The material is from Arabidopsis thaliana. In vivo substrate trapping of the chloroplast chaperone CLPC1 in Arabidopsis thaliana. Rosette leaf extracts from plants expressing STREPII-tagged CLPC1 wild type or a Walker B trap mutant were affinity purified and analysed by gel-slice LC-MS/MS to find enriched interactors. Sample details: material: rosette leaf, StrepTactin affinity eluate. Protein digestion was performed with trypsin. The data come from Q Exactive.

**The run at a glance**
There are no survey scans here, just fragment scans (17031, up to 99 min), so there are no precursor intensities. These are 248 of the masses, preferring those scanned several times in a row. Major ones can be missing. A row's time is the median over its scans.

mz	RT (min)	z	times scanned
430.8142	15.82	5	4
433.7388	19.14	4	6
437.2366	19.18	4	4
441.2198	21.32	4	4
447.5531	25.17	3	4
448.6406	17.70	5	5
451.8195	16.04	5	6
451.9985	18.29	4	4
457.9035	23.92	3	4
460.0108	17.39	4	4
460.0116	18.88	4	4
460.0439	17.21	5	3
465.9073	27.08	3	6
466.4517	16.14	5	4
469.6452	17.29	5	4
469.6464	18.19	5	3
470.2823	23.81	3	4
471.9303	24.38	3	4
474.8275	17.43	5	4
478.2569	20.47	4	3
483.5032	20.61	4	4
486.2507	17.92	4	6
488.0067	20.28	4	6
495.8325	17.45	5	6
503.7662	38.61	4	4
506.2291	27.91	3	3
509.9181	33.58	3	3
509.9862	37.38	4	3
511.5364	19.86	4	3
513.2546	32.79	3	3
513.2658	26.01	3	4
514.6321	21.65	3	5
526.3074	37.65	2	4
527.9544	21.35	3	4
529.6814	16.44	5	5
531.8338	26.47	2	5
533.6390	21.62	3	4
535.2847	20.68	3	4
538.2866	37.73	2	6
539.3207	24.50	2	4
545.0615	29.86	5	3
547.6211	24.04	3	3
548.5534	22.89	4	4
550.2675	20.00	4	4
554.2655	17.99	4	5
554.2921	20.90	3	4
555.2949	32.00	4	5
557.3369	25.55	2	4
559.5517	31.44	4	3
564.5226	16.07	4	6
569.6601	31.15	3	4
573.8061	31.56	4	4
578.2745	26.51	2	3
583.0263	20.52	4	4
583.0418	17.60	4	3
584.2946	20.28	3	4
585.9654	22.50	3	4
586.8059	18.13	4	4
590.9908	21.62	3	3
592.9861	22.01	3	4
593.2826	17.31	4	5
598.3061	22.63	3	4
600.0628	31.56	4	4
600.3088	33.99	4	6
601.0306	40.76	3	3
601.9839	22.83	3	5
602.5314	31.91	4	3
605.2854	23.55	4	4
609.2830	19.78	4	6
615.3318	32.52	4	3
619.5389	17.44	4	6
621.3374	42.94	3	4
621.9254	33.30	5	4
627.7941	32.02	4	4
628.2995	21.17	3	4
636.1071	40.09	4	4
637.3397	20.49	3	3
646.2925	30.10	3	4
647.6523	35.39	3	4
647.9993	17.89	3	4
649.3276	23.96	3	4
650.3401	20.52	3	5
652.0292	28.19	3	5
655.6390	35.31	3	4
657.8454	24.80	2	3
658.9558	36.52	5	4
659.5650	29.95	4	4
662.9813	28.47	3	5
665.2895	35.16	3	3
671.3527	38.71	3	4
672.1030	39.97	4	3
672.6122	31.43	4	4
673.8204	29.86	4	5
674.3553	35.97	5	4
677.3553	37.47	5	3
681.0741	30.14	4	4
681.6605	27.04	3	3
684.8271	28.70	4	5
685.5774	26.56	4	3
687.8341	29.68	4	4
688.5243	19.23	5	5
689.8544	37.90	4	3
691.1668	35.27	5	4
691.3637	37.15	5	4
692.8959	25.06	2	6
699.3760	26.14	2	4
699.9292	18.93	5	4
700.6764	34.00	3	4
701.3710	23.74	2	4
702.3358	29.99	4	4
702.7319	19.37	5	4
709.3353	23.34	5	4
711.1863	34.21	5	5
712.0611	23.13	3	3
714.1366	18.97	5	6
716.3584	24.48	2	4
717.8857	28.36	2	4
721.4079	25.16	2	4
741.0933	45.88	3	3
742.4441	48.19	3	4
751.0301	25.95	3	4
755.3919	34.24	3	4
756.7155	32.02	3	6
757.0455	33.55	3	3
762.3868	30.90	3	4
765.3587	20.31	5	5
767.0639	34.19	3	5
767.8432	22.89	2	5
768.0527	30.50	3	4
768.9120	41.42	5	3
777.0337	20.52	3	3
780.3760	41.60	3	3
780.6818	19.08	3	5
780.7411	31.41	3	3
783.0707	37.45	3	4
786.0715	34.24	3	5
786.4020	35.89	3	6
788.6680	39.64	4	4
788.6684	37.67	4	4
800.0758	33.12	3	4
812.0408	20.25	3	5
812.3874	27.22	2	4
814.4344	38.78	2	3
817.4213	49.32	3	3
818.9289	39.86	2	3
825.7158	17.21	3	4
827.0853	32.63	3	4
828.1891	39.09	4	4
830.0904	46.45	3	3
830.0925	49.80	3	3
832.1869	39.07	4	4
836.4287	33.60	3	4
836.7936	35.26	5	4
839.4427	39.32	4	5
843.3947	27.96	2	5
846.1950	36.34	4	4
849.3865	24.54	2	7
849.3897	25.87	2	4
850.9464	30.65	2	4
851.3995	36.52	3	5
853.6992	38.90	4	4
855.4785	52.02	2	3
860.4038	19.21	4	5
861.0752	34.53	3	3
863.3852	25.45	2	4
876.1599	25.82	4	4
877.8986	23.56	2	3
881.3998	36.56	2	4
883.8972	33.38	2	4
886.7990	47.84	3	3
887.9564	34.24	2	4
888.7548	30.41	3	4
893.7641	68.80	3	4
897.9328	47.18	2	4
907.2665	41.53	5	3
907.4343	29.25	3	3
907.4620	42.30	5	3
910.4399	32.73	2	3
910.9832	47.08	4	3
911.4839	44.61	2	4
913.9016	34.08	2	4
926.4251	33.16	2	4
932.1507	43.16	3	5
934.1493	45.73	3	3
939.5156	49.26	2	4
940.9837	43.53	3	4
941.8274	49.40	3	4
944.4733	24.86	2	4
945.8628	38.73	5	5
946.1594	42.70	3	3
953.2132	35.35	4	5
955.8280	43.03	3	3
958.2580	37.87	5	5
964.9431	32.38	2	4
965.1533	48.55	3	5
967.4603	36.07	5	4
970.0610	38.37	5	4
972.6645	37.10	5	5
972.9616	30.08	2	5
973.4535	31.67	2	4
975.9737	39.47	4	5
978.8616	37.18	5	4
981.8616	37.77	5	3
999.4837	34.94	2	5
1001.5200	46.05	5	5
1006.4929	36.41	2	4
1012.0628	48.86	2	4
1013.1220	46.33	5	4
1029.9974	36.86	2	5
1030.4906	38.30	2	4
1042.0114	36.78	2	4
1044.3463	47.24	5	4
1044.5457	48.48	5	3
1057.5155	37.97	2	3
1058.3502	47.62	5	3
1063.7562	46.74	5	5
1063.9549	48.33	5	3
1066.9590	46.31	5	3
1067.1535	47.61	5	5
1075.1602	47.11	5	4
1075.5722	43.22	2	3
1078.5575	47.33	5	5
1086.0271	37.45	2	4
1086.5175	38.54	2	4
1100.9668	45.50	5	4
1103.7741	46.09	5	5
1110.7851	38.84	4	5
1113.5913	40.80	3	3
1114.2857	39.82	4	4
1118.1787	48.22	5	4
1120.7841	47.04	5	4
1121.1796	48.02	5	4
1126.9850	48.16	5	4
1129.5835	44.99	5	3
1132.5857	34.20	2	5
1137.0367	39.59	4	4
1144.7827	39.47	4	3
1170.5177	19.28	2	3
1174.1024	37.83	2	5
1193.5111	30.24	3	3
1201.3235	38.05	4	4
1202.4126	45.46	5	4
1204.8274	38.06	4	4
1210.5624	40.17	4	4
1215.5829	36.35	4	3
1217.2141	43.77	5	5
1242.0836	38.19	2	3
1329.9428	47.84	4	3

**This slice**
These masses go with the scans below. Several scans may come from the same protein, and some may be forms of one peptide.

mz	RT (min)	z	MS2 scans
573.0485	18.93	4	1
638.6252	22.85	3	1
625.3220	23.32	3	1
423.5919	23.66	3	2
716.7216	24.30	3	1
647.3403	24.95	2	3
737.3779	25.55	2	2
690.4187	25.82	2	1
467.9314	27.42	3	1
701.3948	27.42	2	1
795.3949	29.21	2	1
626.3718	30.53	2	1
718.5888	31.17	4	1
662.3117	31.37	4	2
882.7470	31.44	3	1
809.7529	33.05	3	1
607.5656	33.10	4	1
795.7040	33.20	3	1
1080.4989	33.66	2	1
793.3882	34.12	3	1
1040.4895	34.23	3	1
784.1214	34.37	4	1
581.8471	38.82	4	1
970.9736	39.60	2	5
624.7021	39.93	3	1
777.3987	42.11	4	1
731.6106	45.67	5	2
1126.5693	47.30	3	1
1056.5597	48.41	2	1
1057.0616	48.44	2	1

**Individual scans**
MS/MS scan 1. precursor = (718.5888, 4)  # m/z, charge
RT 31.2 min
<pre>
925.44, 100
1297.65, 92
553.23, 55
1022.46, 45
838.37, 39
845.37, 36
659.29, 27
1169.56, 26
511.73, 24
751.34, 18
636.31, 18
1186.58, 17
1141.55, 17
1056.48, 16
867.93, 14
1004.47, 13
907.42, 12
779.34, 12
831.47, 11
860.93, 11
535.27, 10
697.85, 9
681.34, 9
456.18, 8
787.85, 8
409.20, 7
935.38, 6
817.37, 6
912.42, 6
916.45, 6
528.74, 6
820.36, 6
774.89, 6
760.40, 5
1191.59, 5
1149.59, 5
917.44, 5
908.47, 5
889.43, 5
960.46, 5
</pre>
What each peak is: y5 at 535.27, y6 at 636.31, y7 at 751.34, y8 at 838.37, y10 at 1022.46, y10^2 at 511.73, y15^2 at 787.85, b6 at 659.29, b7 at 845.37, b9 at 1056.48, b9^2 at 528.74, b10 at 1169.56, b11 at 1297.65, b12^2 at 697.85, b14^2 at 774.89, b15^2 at 867.93, b16^2 at 925.44, y8-18 at 820.36, y15-17^2 at 779.34, b16-18^2 at 916.45, a10 at 1141.55
ID: LGC[Carbamidomethyl]RGDWPNIKPPGWDPSSDTGPHPQ [99%]
From: Probable inactive shikimate kinase like 2, chloroplastic (SKL2, O82290)

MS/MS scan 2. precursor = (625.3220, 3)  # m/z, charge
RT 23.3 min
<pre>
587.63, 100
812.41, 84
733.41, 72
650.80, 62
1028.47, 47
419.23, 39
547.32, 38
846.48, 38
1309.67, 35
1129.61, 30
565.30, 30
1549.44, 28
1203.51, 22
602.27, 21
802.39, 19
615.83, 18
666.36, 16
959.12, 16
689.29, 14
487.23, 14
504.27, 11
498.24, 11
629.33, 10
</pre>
What each peak is: y5 at 419.23, y6 at 547.32, y7 at 733.41, y8 at 846.48, y11 at 1129.61, y11^2 at 565.30, y12^2 at 615.83, y13^2 at 666.36, y15^2 at 812.41, y16^3 at 587.63, b7 at 802.39, b9 at 1028.47
ID: IHYETTGPEIWKGTGGK [99%]
From: Cysteine synthase 1 (OASA1, P47998)

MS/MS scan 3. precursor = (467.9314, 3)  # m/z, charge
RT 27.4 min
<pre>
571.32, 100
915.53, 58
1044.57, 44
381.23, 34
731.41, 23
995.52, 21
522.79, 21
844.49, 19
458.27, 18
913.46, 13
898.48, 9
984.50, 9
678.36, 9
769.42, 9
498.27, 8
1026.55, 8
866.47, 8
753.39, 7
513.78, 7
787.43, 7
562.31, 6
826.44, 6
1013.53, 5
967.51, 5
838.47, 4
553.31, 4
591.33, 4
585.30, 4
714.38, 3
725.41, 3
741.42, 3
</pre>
What each peak is: y6 at 731.41, y7 at 844.49, y8 at 915.53, y8^2 at 458.27, y9 at 1044.57, y9^2 at 522.79, y10^2 at 571.32, y6-17 at 714.38, y9-18 at 1026.55, y9-18^2 at 513.78, y10-18^2 at 562.31, b9-18^2 at 498.27
ID: FIPEAIGREIEK [99%]
From: Small ribosomal subunit protein eS1z (RPS3AA, Q9CAV0) (or a close relative)

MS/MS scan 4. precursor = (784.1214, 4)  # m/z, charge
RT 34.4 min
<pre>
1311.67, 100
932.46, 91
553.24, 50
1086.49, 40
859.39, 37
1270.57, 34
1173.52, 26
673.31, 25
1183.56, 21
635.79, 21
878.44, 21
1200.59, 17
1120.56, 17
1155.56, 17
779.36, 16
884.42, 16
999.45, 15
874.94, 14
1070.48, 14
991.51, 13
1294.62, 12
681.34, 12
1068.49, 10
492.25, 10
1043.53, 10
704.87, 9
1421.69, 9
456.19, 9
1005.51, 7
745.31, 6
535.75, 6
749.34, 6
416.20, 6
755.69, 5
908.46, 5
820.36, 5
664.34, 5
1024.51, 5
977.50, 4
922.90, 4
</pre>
What each peak is: y4 at 492.25, y8 at 884.42, y9 at 999.45, y10 at 1086.49, y11 at 1173.52, y12 at 1270.57, y12^2 at 635.79, b6 at 673.31, b7 at 859.39, b9 at 1070.48, b9^2 at 535.75, b10 at 1183.56, b11 at 1311.67, b12^2 at 704.87, b15^2 at 874.94, b16^2 at 932.46, b18^2 at 1024.51, y10-18 at 1068.49, b11-17 at 1294.62, GDWP internal at 456.19, PPGWD internal at 553.24
ID: LGC[Carbamidomethyl]R[Methyl]GDWPNIKPPGWDPSSDTGPHPQFT [30%]; LGC[Carbamidomethyl]RGD[Methyl]WPNIKPPGWDPSSDTGPHPQFT [10%]
Positional isomers that this scan does not fully resolve.
From: Probable inactive shikimate kinase like 2, chloroplastic (SKL2, O82290), if the peptide is right

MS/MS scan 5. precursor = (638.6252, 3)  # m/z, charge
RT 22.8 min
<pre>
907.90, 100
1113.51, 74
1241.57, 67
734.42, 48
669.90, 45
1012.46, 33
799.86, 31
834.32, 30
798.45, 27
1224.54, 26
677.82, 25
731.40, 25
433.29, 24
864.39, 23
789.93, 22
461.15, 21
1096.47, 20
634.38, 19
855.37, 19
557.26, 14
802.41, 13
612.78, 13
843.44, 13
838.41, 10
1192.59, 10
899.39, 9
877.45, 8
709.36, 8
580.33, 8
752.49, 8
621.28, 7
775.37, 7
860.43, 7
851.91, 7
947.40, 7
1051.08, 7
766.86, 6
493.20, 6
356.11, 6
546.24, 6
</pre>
What each peak is: y4 at 580.33, y5 at 709.36, y6 at 838.41, y7 at 1012.46, y8 at 1113.51, y8^2 at 557.26, y9 at 1241.57, y9^2 at 621.28, y10^2 at 677.82, y12^2 at 799.86, y13^2 at 864.39, y14^2 at 907.90, y8-17 at 1096.47, y9-17 at 1224.54, y9-17^2 at 612.78, y13-18^2 at 855.37, y14-17^2 at 899.39
ID: VSEEDIQTC[Propionamide]EERYNK [90%]
From: Eukaryotic translation initiation factor 2 subunit alpha homolog (At2g40290, Q9SIZ2)

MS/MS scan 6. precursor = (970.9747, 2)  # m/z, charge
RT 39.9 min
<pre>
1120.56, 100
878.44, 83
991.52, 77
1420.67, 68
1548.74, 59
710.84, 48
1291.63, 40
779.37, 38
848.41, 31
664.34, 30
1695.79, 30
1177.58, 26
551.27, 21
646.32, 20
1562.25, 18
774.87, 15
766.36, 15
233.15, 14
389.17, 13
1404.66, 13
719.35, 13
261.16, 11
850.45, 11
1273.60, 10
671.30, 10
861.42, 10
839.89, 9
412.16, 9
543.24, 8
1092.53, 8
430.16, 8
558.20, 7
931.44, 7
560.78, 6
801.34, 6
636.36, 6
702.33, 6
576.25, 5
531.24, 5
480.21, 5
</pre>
What each peak is: none made
ID: no reliable match

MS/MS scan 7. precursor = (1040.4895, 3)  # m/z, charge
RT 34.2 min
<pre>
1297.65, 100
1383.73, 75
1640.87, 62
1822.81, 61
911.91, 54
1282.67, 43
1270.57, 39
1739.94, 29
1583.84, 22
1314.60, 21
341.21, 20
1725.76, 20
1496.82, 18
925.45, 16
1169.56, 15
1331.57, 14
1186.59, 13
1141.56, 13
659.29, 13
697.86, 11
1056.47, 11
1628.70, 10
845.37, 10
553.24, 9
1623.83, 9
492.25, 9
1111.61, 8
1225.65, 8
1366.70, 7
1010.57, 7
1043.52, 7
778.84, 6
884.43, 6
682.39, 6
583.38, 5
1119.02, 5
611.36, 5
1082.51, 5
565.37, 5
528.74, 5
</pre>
Against scan 1, the neutral mass is about 248.12 Da heavier. Shared peaks include that scan's b6, b7, b9, b9^2, b10, b11, b12^2 and b16^2. Shifted by that mass, divided by the ion's charge: that scan's y6 to 884.43 (y8 here), y10 to 1270.57 (y12 here), y15^2 to 911.91 (y17^2 here).
What each peak is: y4 at 492.25, y8 at 884.43, y12 at 1270.57, y15 at 1628.70, y16 at 1725.76, y17 at 1822.81, y17^2 at 911.91, b6 at 659.29, b7 at 845.37, b9 at 1056.47, b9^2 at 528.74, b10 at 1169.56, b11 at 1297.65, b12^2 at 697.86, b16^2 at 925.45, b24^2 at 1314.60, a10 at 1141.56, PPGWD internal at 553.24
ID: LGC[Carbamidomethyl]RGDWPNIKPPGWDPSSDTGPHPQFT [90%]
From: Probable inactive shikimate kinase like 2, chloroplastic (SKL2, O82290)
Probably co-isolated: LIIVGSITGNTNTLAGNVPPK, 2+, precursor 1040.10. Ions: b6 at 583.38, y7 at 682.39, y10 at 1010.57, y11 at 1111.61, y12 at 1225.65, y13 at 1282.67, y14 at 1383.73, y15 at 1496.82, y16 at 1583.84, y17 at 1640.87, y18 at 1739.94

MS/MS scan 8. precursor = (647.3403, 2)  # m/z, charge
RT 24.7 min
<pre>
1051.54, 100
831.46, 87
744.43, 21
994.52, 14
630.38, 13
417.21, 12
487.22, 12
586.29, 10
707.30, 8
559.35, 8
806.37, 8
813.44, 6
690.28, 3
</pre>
What each peak is: y5 at 559.35, y6 at 630.38, y7 at 744.43, y8 at 831.46, y9 at 994.52, y10 at 1051.54
ID: EIGYSNADVVVK [99%]
From: Probable inactive shikimate kinase like 2, chloroplastic (SKL2, O82290)

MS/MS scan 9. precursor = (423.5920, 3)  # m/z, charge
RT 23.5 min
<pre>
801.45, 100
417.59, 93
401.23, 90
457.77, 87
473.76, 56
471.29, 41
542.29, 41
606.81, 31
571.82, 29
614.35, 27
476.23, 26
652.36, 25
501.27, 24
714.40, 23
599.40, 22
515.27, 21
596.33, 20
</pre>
What each peak is: y5 at 471.29, y6 at 599.40, y7 at 714.40, y8 at 801.45, y8^2 at 401.23, y9^2 at 457.77, b6-18 at 652.36, precursor-18^3 at 417.59
ID: QLIISDKGLPGK [90%]
From: Probable inactive shikimate kinase like 2, chloroplastic (SKL2, O82290)

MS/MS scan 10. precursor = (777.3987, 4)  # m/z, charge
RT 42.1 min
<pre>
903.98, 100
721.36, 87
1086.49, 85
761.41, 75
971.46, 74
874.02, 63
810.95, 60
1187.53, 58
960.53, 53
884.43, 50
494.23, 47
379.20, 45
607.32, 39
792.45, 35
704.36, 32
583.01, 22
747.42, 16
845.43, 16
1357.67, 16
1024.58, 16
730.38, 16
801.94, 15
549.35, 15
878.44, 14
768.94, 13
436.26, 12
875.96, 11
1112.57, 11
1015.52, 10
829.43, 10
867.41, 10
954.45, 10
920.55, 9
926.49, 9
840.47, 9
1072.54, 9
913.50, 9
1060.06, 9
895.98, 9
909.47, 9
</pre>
What each peak is: y3 at 379.20, y4 at 494.23, y5 at 607.32, y6 at 721.36, y7 at 884.43, y8 at 971.46, y9 at 1086.49, y10 at 1187.53, b4 at 436.26, b5 at 549.35, b7 at 792.45, b8 at 920.55, b13^2 at 761.41, b14^2 at 810.95, b16^2 at 903.98, b17^2 at 960.53, y7-17 at 867.41, y8-17 at 954.45, b14-18^2 at 801.94, b19-17^2 at 1060.06
ID: AKHVLGWKPEFDLVEGLTDSYNLDFGR [99%]
From: Chloroplast stem-loop binding protein of 41 kDa b, chloroplastic (CSP41B, Q9SA52)

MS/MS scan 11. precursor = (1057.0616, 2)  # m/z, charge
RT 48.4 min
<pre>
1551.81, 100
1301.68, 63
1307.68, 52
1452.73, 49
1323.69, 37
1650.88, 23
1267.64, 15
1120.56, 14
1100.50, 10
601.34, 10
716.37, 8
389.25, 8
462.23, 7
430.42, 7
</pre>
What each peak is: y3 at 389.25, y5 at 601.34, y11 at 1323.69, y12 at 1452.73, y13 at 1551.81, y14 at 1650.88, b4 at 462.23
ID: TNVFVVEGYLFELPDTIR picked at isotope +1 [90%]
From: Carbohydrate kinase PfkB domain-containing protein (C24_LOCUS19426, A0A5S9XWE6)

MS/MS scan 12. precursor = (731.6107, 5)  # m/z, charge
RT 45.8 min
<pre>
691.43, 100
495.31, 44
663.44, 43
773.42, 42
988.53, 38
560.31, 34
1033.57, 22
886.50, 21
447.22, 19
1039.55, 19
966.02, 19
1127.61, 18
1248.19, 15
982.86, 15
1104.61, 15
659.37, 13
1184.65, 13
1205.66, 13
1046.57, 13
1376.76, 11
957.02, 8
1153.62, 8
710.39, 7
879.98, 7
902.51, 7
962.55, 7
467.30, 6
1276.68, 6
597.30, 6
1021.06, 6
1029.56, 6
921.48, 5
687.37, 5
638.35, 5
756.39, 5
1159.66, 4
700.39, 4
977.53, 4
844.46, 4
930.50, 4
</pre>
What each peak is: y4 at 447.22, y5 at 560.31, y6 at 659.37, y7 at 773.42, y8 at 886.50, y9 at 1033.57, y10 at 1104.61, y11 at 1205.66, y12 at 1276.68, y21^2 at 1127.61, y23^2 at 1248.19, y26^2 at 1376.76, y28^3 at 988.53, b5 at 495.31, b7 at 691.43, b9 at 902.51, b11 at 1046.57, b12 at 1159.66, y7-17 at 756.39, PNSGIQ internal at 597.30
ID: AGRPIPVPNSGIQISQLGHVKDLATAFLNVLGNEK [90%]
From: Chloroplast stem-loop binding protein of 41 kDa b, chloroplastic (CSP41B, Q9SA52)

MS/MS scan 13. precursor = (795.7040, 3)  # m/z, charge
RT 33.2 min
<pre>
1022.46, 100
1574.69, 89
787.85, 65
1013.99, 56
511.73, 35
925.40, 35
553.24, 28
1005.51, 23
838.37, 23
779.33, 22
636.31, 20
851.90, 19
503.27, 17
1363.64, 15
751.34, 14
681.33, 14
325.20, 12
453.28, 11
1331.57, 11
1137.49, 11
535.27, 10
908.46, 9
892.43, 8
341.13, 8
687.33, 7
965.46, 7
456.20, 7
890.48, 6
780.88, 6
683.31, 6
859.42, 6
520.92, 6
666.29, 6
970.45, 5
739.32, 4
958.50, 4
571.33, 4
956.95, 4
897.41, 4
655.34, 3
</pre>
Relative to scan 1, this peptide measures about 486.24 Da lighter. Recurring here: scan 1's y5, y6, y7, y8, y10, y10^2 and y15^2. Shifted by that mass: that scan's b10 to 683.31 (b6 here).
What each peak is: y5 at 535.27, y6 at 636.31, y7 at 751.34, y8 at 838.37, y9 at 925.40, y10 at 1022.46, y10^2 at 511.73, y11 at 1137.49, y14^2 at 739.32, y15 at 1574.69, y15^2 at 787.85, y16^2 at 851.90, y18^2 at 965.46, y19^2 at 1013.99, b6 at 683.31, b8 at 908.46, b9 at 1005.51, b9^2 at 503.27, b12 at 1363.64, y15-17^2 at 779.33, y18-17^2 at 956.95, b3-18 at 341.13, b6-17 at 666.29, PNIK internal at 453.28, PPGWD internal at 553.24
ID: GDWPNIKPPGWDPSSDTGPHPQ [99%]
From: Probable inactive shikimate kinase like 2, chloroplastic (SKL2, O82290)

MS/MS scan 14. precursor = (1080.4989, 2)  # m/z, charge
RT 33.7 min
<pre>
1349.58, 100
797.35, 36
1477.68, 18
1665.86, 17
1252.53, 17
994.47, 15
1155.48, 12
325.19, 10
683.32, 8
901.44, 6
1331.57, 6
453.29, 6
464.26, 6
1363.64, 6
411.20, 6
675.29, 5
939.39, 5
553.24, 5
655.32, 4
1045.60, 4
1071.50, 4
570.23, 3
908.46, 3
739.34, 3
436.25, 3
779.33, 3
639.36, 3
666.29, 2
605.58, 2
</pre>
Compared with scan 13, this peptide measures about 225.11 Da lighter. Shared peaks include that scan's b6, b8 and b12. Shifted by that mass, divided by the ion's charge: that scan's y6 to 411.20 (y4 here), y10 to 797.35 (y8 here), y15 to 1349.58 (y13 here), y15^2 to 675.29 (y13^2 here), y16^2 to 739.34 (y14^2 here).
What each peak is: y4 at 411.20, y8 at 797.35, y11 at 1155.48, y12 at 1252.53, y13 at 1349.58, y13^2 at 675.29, y14 at 1477.68, y14^2 at 739.34, y17^2 at 901.44, y18^2 at 994.47, b5 at 570.23, b6 at 683.32, b8 at 908.46, b12 at 1363.64, y8-18 at 779.33, y13-18 at 1331.57, b6-17 at 666.29, a6 at 655.32, precursor-18^2 at 1071.50, PNIK internal at 453.29
ID: GDWPNIKPPGWDPSSDTGPH [90%]
From: Probable inactive shikimate kinase like 2, chloroplastic (SKL2, O82290)

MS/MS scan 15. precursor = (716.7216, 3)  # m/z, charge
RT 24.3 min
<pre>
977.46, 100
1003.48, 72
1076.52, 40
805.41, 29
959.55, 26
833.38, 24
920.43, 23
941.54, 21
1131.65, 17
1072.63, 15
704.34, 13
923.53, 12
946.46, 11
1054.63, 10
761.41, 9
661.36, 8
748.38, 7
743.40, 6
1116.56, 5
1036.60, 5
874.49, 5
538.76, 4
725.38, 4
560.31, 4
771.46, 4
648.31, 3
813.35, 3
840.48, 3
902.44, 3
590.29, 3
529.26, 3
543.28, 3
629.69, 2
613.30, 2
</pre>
What each peak is: y5 at 560.31, y6 at 661.36, y7 at 748.38, y8 at 805.41, y9 at 920.43, y10 at 977.46, y11 at 1076.52, y11^2 at 538.76, b7 at 771.46, b9 at 959.55, b10 at 1072.63, y5-17 at 543.28, b8-18 at 840.48, b9-18 at 941.54, b10-18 at 1054.63
ID: VVLTKETSTIVGDGSTQDAVK [90%]
From: Chaperonin 60 subunit beta 1, chloroplastic (CPN60B1, P21240)
Probably co-isolated: LDSIGLENTEANR, 2+, precursor 716.36. Ions: y5 at 590.29, y6 at 704.34, y8 at 946.46, y9 at 1003.48, y10 at 1116.56

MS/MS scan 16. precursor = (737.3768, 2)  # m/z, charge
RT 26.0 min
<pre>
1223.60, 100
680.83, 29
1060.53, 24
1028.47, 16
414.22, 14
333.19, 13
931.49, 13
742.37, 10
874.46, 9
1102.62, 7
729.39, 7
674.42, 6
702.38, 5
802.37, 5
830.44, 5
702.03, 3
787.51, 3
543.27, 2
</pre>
What each peak is: y6 at 729.39, y7 at 830.44, y8 at 931.49, y9 at 1060.53, y10 at 1223.60, y11^2 at 680.83, b4 at 543.27, b7 at 802.37, b9 at 1028.47
ID: IHYETTGPEIWK [99%]
From: Cysteine synthase 1 (OASA1, P47998) (or a close relative)

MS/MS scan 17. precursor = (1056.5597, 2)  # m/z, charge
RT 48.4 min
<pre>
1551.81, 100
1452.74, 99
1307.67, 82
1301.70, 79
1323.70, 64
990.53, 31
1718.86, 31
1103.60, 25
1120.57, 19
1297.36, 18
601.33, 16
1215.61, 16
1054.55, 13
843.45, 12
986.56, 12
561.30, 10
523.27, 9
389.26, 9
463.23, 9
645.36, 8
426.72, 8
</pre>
What each peak is: y5 at 601.33, y7 at 843.45, y8 at 990.53, y9 at 1103.60, y11 at 1323.70, y12 at 1452.74, y13 at 1551.81, b5 at 561.30
ID: TNVFVVEGYLFELPDTIR [90%]
From: Carbohydrate kinase PfkB domain-containing protein (C24_LOCUS19426, A0A5S9XWE6)

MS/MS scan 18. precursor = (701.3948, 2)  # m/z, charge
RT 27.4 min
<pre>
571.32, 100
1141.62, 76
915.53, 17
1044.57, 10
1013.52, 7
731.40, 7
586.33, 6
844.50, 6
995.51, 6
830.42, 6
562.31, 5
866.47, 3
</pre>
Same neutral mass as scan 3, in a different charge state and at about the same time. The peaks in common include that scan's y6, y7, y8, y9 and y10^2.
What each peak is: y6 at 731.40, y7 at 844.50, y8 at 915.53, y9 at 1044.57, y10 at 1141.62, y10^2 at 571.32, y10-18^2 at 562.31
ID: FIPEAIGREIEK [99%]
From: Small ribosomal subunit protein eS1z (RPS3AA, Q9CAV0) (or a close relative)

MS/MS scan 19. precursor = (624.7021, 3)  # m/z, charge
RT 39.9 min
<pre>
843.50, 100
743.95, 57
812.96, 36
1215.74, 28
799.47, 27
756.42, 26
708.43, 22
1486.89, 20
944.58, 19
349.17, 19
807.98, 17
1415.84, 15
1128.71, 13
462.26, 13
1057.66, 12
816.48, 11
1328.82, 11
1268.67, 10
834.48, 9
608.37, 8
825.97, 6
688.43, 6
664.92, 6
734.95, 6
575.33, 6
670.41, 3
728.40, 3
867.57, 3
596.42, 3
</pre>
What each peak is: y3 at 349.17, y4 at 462.26, y5 at 575.33, y6 at 688.43, y7 at 816.48, y8 at 944.58, y9 at 1057.66, y10 at 1128.71, y11 at 1215.74, y11^2 at 608.37, y12 at 1328.82, y12^2 at 664.92, y13 at 1415.84, y13^2 at 708.43, y14 at 1486.89, y14^2 at 743.95, y15^2 at 807.98, y16^2 at 843.50, y6-18 at 670.41, y7-17 at 799.47, y14-18^2 at 734.95, y16-18^2 at 834.48
ID: SVAQASLSALKQLIISDK [99%]
From: Probable inactive shikimate kinase like 2, chloroplastic (SKL2, O82290)

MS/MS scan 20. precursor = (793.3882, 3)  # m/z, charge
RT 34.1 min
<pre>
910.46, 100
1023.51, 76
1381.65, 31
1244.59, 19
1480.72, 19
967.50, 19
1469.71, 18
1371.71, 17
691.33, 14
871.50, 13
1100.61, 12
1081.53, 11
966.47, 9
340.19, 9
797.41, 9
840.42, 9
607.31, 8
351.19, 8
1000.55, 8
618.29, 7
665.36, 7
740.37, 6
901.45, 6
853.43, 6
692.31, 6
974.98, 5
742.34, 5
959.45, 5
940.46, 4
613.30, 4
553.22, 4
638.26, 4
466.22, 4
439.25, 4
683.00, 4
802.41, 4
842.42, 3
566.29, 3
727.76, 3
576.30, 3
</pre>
What each peak is: y4 at 466.22, y5 at 613.30, y6 at 742.34, y8 at 967.50, y9 at 1081.53, y10 at 1244.59, y11 at 1381.65, y11^2 at 691.33, y12 at 1480.72, y13^2 at 797.41, y15^2 at 910.46, y16^2 at 974.98, y17^2 at 1023.51, y7-17 at 853.43, y15-18^2 at 901.45, y16-17^2 at 966.47, PEI internal at 340.19, PEIV internal at 439.25, PEPEIV internal at 665.36
ID: AGGFPEPEIVHYNPKEFDFGK [99%]
From: Chloroplast stem-loop binding protein of 41 kDa b, chloroplastic (CSP41B, Q9SA52)

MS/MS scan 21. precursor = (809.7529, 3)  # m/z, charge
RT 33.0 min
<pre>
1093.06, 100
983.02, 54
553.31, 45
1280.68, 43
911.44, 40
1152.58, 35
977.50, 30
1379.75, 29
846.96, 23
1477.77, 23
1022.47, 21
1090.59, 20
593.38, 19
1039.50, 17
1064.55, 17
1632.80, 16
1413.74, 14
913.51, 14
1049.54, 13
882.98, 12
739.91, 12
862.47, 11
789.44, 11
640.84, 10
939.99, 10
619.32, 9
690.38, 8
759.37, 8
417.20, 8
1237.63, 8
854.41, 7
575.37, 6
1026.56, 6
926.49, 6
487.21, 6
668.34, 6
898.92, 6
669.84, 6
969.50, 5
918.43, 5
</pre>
What each peak is: y5 at 553.31, y6 at 668.34, y7 at 854.41, y8 at 911.44, y9 at 1039.50, y10 at 1152.58, y11 at 1280.68, y11^2 at 640.84, y12 at 1379.75, y12^2 at 690.38, y13^2 at 739.91, y14^2 at 789.44, y15^2 at 846.96, y18^2 at 983.02, y19^2 at 1064.55, y20^2 at 1093.06, y9-17 at 1022.47, b18-18^2 at 977.50
ID: EIGYSNADVVVKLQGWDPTHAK [99%]
From: Probable inactive shikimate kinase like 2, chloroplastic (SKL2, O82290)

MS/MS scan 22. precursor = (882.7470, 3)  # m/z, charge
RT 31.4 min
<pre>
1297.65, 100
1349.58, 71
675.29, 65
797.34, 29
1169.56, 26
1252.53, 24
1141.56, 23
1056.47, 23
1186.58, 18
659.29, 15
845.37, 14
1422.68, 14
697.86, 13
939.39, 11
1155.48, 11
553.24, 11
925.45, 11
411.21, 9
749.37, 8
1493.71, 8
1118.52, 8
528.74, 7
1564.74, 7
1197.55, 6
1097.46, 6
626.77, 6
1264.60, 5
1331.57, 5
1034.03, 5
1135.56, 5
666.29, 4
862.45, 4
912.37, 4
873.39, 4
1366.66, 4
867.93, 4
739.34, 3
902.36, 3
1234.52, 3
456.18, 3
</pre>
Relative to scan 1, the neutral mass is about 225.11 Da lighter. Shared peaks include scan 1's b7, b9, b9^2, b10, b11, b12^2, b15^2 and b16^2. Moved by the same mass, divided by the ion's charge: scan 1's y10 to 797.34 (y8 here), y15^2 to 675.29 (y13^2 here).
What each peak is: y8 at 797.34, y9 at 912.37, y11 at 1155.48, y12 at 1252.53, y12^2 at 626.77, y13 at 1349.58, y13^2 at 675.29, y14^2 at 739.34, b6 at 659.29, b7 at 845.37, b9 at 1056.47, b9^2 at 528.74, b10 at 1169.56, b11 at 1297.65, b12^2 at 697.86, b15^2 at 867.93, b16^2 at 925.45, b20^2 at 1118.52, b22^2 at 1197.55, y12-18 at 1234.52, y13-18 at 1331.57, y13-18^2 at 666.29, a10 at 1141.56, PPGWD internal at 553.24
ID: LGC[Carbamidomethyl]RGDWPNIKPPGWDPSSDTGPH [90%]
From: Probable inactive shikimate kinase like 2, chloroplastic (SKL2, O82290)

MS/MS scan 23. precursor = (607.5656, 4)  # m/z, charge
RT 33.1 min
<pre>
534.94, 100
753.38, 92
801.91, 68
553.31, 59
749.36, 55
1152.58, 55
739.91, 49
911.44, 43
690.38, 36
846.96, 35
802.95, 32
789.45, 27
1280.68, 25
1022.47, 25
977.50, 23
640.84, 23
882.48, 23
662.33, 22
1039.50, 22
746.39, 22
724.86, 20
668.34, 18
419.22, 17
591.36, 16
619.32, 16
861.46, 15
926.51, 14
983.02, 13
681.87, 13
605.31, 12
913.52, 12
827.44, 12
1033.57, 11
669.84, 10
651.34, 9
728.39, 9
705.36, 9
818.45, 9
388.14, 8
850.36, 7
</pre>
The same neutral mass as scan 21, in a different charge state and at about the same time. The peaks in common include scan 21's y10, y11, y11^2, y12^2, y13^2, y14^2, y15^2 and y18^2.
What each peak is: y5 at 553.31, y6 at 668.34, y8 at 911.44, y9 at 1039.50, y10 at 1152.58, y11 at 1280.68, y11^2 at 640.84, y12^2 at 690.38, y13^2 at 739.91, y14^2 at 789.45, y15^2 at 846.96, y16^2 at 882.48, y18^2 at 983.02, b8 at 850.36, y9-17 at 1022.47, b18-18^2 at 977.50
ID: EIGYSNADVVVKLQGWDPTHAK [99%]
From: Probable inactive shikimate kinase like 2, chloroplastic (SKL2, O82290)

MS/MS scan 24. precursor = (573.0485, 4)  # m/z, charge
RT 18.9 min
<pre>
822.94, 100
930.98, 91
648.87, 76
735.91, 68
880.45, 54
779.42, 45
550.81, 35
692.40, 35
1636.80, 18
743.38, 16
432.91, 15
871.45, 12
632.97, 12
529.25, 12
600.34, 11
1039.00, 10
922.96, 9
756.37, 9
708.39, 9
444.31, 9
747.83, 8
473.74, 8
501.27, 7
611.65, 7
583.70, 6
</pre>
What each peak is: y3 at 444.31, y9^2 at 550.81, y10^2 at 600.34, y11^2 at 648.87, y12^2 at 692.40, y13^2 at 735.91, y14^2 at 779.42, y15^2 at 822.94, y16^2 at 880.45, y17^2 at 930.98, y19^2 at 1039.00, y16-18^2 at 871.45
ID: VISETDSSSSPVSTKPQDRLR [99%]
From: Uric acid degradation bifunctional protein TTL (TTL, Q9LVM5)

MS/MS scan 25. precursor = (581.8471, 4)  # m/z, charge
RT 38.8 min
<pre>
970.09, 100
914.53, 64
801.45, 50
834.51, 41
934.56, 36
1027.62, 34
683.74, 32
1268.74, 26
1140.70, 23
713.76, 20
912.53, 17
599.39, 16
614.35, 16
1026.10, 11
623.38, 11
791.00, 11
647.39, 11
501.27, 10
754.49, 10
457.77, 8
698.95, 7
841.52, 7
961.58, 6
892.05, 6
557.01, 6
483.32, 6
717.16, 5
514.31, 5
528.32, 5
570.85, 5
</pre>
Relative to scan 19, the neutral mass is about 452.27 Da heavier. Shifted by that mass: that scan's y3 to 801.45 (y8 here), y4 to 914.53 (y9 here), y5 to 1027.62 (y10 here), y6 to 1140.70 (y11 here), y7 to 1268.74 (y12 here).
What each peak is: y6 at 599.39, y8 at 801.45, y9 at 914.53, y9^2 at 457.77, y10 at 1027.62, y10^2 at 514.31, y11 at 1140.70, y11^2 at 570.85, y12 at 1268.74, y15^2 at 791.00, y16^2 at 834.51, y18^2 at 934.56, y18^3 at 623.38, y19^2 at 970.09, y19-17^2 at 961.58
ID: SVAQASLSALKQLIISDKGLPGK [90%]
From: Probable inactive shikimate kinase like 2, chloroplastic (SKL2, O82290)

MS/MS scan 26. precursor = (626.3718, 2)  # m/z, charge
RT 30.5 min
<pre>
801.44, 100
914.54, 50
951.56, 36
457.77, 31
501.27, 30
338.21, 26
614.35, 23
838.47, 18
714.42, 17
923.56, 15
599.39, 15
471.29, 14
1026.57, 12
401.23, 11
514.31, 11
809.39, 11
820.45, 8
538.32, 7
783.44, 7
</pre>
Against scan 9, the neutral mass is about 17.03 Da lighter. The peaks in common include scan 9's y6, y7, y8, y8^2 and y9^2.
What each peak is: y6 at 599.39, y7 at 714.42, y8 at 801.44, y8^2 at 401.23, y9 at 914.54, y9^2 at 457.77, y10^2 at 514.31, b3 at 338.21, b5 at 538.32, b8 at 838.47, b9 at 951.56, y8-18 at 783.44, b8-18 at 820.45, a9 at 923.56
ID: [Gln->pyro-Glu]-QLIISDKGLPGK [99%]
From: Probable inactive shikimate kinase like 2, chloroplastic (SKL2, O82290)

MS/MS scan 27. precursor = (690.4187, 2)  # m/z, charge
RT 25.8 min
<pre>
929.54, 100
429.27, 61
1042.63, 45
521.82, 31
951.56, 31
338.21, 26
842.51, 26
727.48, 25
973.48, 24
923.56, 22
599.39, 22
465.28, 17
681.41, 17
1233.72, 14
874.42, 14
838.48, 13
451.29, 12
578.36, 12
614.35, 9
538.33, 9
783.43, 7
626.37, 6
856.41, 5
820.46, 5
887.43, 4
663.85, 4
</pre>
Compared with scan 26, the neutral mass is about 128.09 Da heavier. Recurring here: scan 26's b3, b5, b8 and b9. Moved by the same mass, divided by the ion's charge: that scan's y6 to 727.48 (y7 here), y7 to 842.51 (y8 here), y8 to 929.54 (y9 here), y8^2 to 465.28 (y9^2 here), y9 to 1042.63 (y10 here).
What each peak is: y6 at 599.39, y7 at 727.48, y8 at 842.51, y9 at 929.54, y9^2 at 465.28, y10 at 1042.63, y10^2 at 521.82, y11^2 at 578.36, b3 at 338.21, b4 at 451.29, b5 at 538.33, b8 at 838.48, b9 at 951.56, b12 at 1233.72, b8-18 at 820.46, a9 at 923.56, precursor-18^2 at 681.41
ID: [Gln->pyro-Glu]-QLIISDKGLPGKK [99%]
From: Probable inactive shikimate kinase like 2, chloroplastic (SKL2, O82290)

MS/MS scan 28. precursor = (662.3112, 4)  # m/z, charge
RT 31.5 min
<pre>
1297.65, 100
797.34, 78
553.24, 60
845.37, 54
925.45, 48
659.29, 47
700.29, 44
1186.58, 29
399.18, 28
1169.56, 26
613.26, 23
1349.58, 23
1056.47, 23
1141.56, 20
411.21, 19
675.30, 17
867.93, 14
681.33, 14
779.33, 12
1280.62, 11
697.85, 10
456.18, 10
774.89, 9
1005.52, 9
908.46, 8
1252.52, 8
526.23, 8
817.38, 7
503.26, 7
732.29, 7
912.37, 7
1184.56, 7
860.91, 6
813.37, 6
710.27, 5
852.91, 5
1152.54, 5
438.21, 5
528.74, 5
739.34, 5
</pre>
The same neutral mass as scan 22, in a different charge state and at about the same time. Recurring here: that scan's b15^2, b16^2, y8, y9, y12, y13, y13^2 and y14^2.
What each peak is: y5 at 526.23, y6 at 613.26, y7 at 700.29, y8 at 797.34, y8^2 at 399.18, y9 at 912.37, y12 at 1252.52, y13 at 1349.58, y13^2 at 675.30, y14^2 at 739.34, y16^2 at 852.91, b6 at 659.29, b7 at 845.37, b9 at 1056.47, b9^2 at 528.74, b10 at 1169.56, b11 at 1297.65, b12^2 at 697.85, b14^2 at 774.89, b15^2 at 867.93, b16^2 at 925.45, y8-18 at 779.33, b11-17 at 1280.62, a7 at 817.38, a10 at 1141.56, PPGW internal at 438.21, PPGWD internal at 553.24
ID: LGC[Carbamidomethyl]RGDWPNIKPPGWDPSSDTGPH [99%]
From: Probable inactive shikimate kinase like 2, chloroplastic (SKL2, O82290)

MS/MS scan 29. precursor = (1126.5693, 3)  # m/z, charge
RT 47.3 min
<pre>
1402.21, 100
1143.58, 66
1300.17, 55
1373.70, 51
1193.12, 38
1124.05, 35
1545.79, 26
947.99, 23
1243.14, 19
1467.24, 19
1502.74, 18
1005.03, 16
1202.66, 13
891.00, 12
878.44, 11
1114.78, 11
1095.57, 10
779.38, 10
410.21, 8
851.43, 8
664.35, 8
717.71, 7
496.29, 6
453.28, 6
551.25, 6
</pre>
What each peak is: y17^2 at 947.99, y20^2 at 1143.58, y21^2 at 1193.12, y23^2 at 1300.17, y24^2 at 1373.70, y25^2 at 1402.21
ID: SSLSAEGFDVVYDIN[Deamidated]GREAEEVEPILEALPK [40%]
From: Chloroplast stem-loop binding protein of 41 kDa b, chloroplastic (CSP41B, Q9SA52), if the peptide is right

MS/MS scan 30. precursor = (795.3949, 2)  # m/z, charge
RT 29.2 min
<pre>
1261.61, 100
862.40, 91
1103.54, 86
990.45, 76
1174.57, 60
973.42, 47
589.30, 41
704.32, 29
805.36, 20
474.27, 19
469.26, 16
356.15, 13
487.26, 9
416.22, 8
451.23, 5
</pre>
What each peak is: y4 at 474.27, y5 at 589.30, y6 at 704.32, y7 at 805.36, y8 at 862.40, y9 at 990.45, y10 at 1103.54, y11 at 1174.57, y12 at 1261.61, b5 at 416.22, b6 at 487.26, y9-17 at 973.42
ID: GSALSALQGTN[Deamidated]DEIGR [99%]
From: Elongation factor Tu, mitochondrial (TUFA, Q9ZT91)

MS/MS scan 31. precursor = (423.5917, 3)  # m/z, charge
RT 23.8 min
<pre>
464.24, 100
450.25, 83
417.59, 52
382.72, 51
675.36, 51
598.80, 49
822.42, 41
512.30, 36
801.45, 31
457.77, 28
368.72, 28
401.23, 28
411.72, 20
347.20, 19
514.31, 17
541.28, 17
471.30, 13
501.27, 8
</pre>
Same precursor as scan 9 and at about the same time. The peaks in common include scan 9's y5, y8, y8^2 and y9^2.
What each peak is: y5 at 471.30, y8 at 801.45, y8^2 at 401.23, y9^2 at 457.77, y10^2 at 514.31, precursor-18^3 at 417.59
ID: QLIISDKGLPGK [90%]
From: Probable inactive shikimate kinase like 2, chloroplastic (SKL2, O82290)

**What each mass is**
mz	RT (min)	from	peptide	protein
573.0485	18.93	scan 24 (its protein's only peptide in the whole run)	VISETDSSSSPVSTKPQDRLR	TTL (rests on one peptide)
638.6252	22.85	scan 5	VSEEDIQTC[Propionamide]EERYNK	At2g40290
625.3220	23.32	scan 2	IHYETTGPEIWKGTGGK	OASA1
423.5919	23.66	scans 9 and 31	QLIISDKGLPGK	SKL2
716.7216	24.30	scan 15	VVLTKETSTIVGDGSTQDAVK	CPN60B1
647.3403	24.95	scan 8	EIGYSNADVVVK	SKL2
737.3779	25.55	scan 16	IHYETTGPEIWK	OASA1 (or a close relative)
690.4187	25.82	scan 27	[Gln->pyro-Glu]-QLIISDKGLPGKK	SKL2
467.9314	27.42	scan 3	FIPEAIGREIEK	RPS3AA (or a close relative)
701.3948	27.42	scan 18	FIPEAIGREIEK	RPS3AA (or a close relative)
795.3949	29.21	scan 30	GSALSALQGTN[Deamidated]DEIGR	TUFA
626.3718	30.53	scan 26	[Gln->pyro-Glu]-QLIISDKGLPGK	SKL2
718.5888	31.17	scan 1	LGC[Carbamidomethyl]RGDWPNIKPPGWDPSSDTGPHPQ	SKL2
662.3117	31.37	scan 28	LGC[Carbamidomethyl]RGDWPNIKPPGWDPSSDTGPH	SKL2
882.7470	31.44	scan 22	LGC[Carbamidomethyl]RGDWPNIKPPGWDPSSDTGPH	SKL2
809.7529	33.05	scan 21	EIGYSNADVVVKLQGWDPTHAK	SKL2
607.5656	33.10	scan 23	EIGYSNADVVVKLQGWDPTHAK	SKL2
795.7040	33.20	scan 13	GDWPNIKPPGWDPSSDTGPHPQ	SKL2
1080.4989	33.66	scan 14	GDWPNIKPPGWDPSSDTGPH	SKL2
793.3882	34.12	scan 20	AGGFPEPEIVHYNPKEFDFGK	CSP41B
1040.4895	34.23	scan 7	LGC[Carbamidomethyl]RGDWPNIKPPGWDPSSDTGPHPQFT	SKL2
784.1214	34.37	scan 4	LGC[Carbamidomethyl]R[Methyl]GDWPNIKPPGWDPSSDTGPHPQFT (only a guess)	SKL2, if the peptide is right
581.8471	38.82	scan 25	SVAQASLSALKQLIISDKGLPGK	SKL2
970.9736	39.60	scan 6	unknown	-
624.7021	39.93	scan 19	SVAQASLSALKQLIISDK	SKL2
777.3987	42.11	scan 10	AKHVLGWKPEFDLVEGLTDSYNLDFGR	CSP41B
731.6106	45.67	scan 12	AGRPIPVPNSGIQISQLGHVKDLATAFLNVLGNEK	CSP41B
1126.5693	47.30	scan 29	SSLSAEGFDVVYDIN[Deamidated]GREAEEVEPILEALPK (only a guess)	CSP41B, if the peptide is right
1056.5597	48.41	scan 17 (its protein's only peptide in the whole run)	TNVFVVEGYLFELPDTIR	Carbohydrate kinase PfkB domain-containing protein (A0A5S9XWE6) (rests on one peptide)
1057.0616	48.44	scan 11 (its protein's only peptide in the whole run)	TNVFVVEGYLFELPDTIR picked at isotope +1	Carbohydrate kinase PfkB domain-containing protein (A0A5S9XWE6) (rests on one peptide)

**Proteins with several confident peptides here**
- Scans 1, 7, 8, 9, 13, 14, 19, 21, 22, 23, 25, 26, 27, 28 and 31: 11 peptides of Probable inactive shikimate kinase like 2, chloroplastic (SKL2, O82290). These scans cover residues 309-354 and 360-387 of its 387 residues. Scan 4 may belong here too.
- Scans 2 and 16: 2 peptides of Cysteine synthase 1 (OASA1, P47998). These scans cover residues 156-172 of its 322 residues. 1 of the peptides could also come from a close relative.
- Scans 10, 12 and 20: 3 peptides of Chloroplast stem-loop binding protein of 41 kDa b, chloroplastic (CSP41B, Q9SA52). These scans cover residues 231-265, 291-311 and 329-355 of its 378 residues. Scan 29 may belong here too.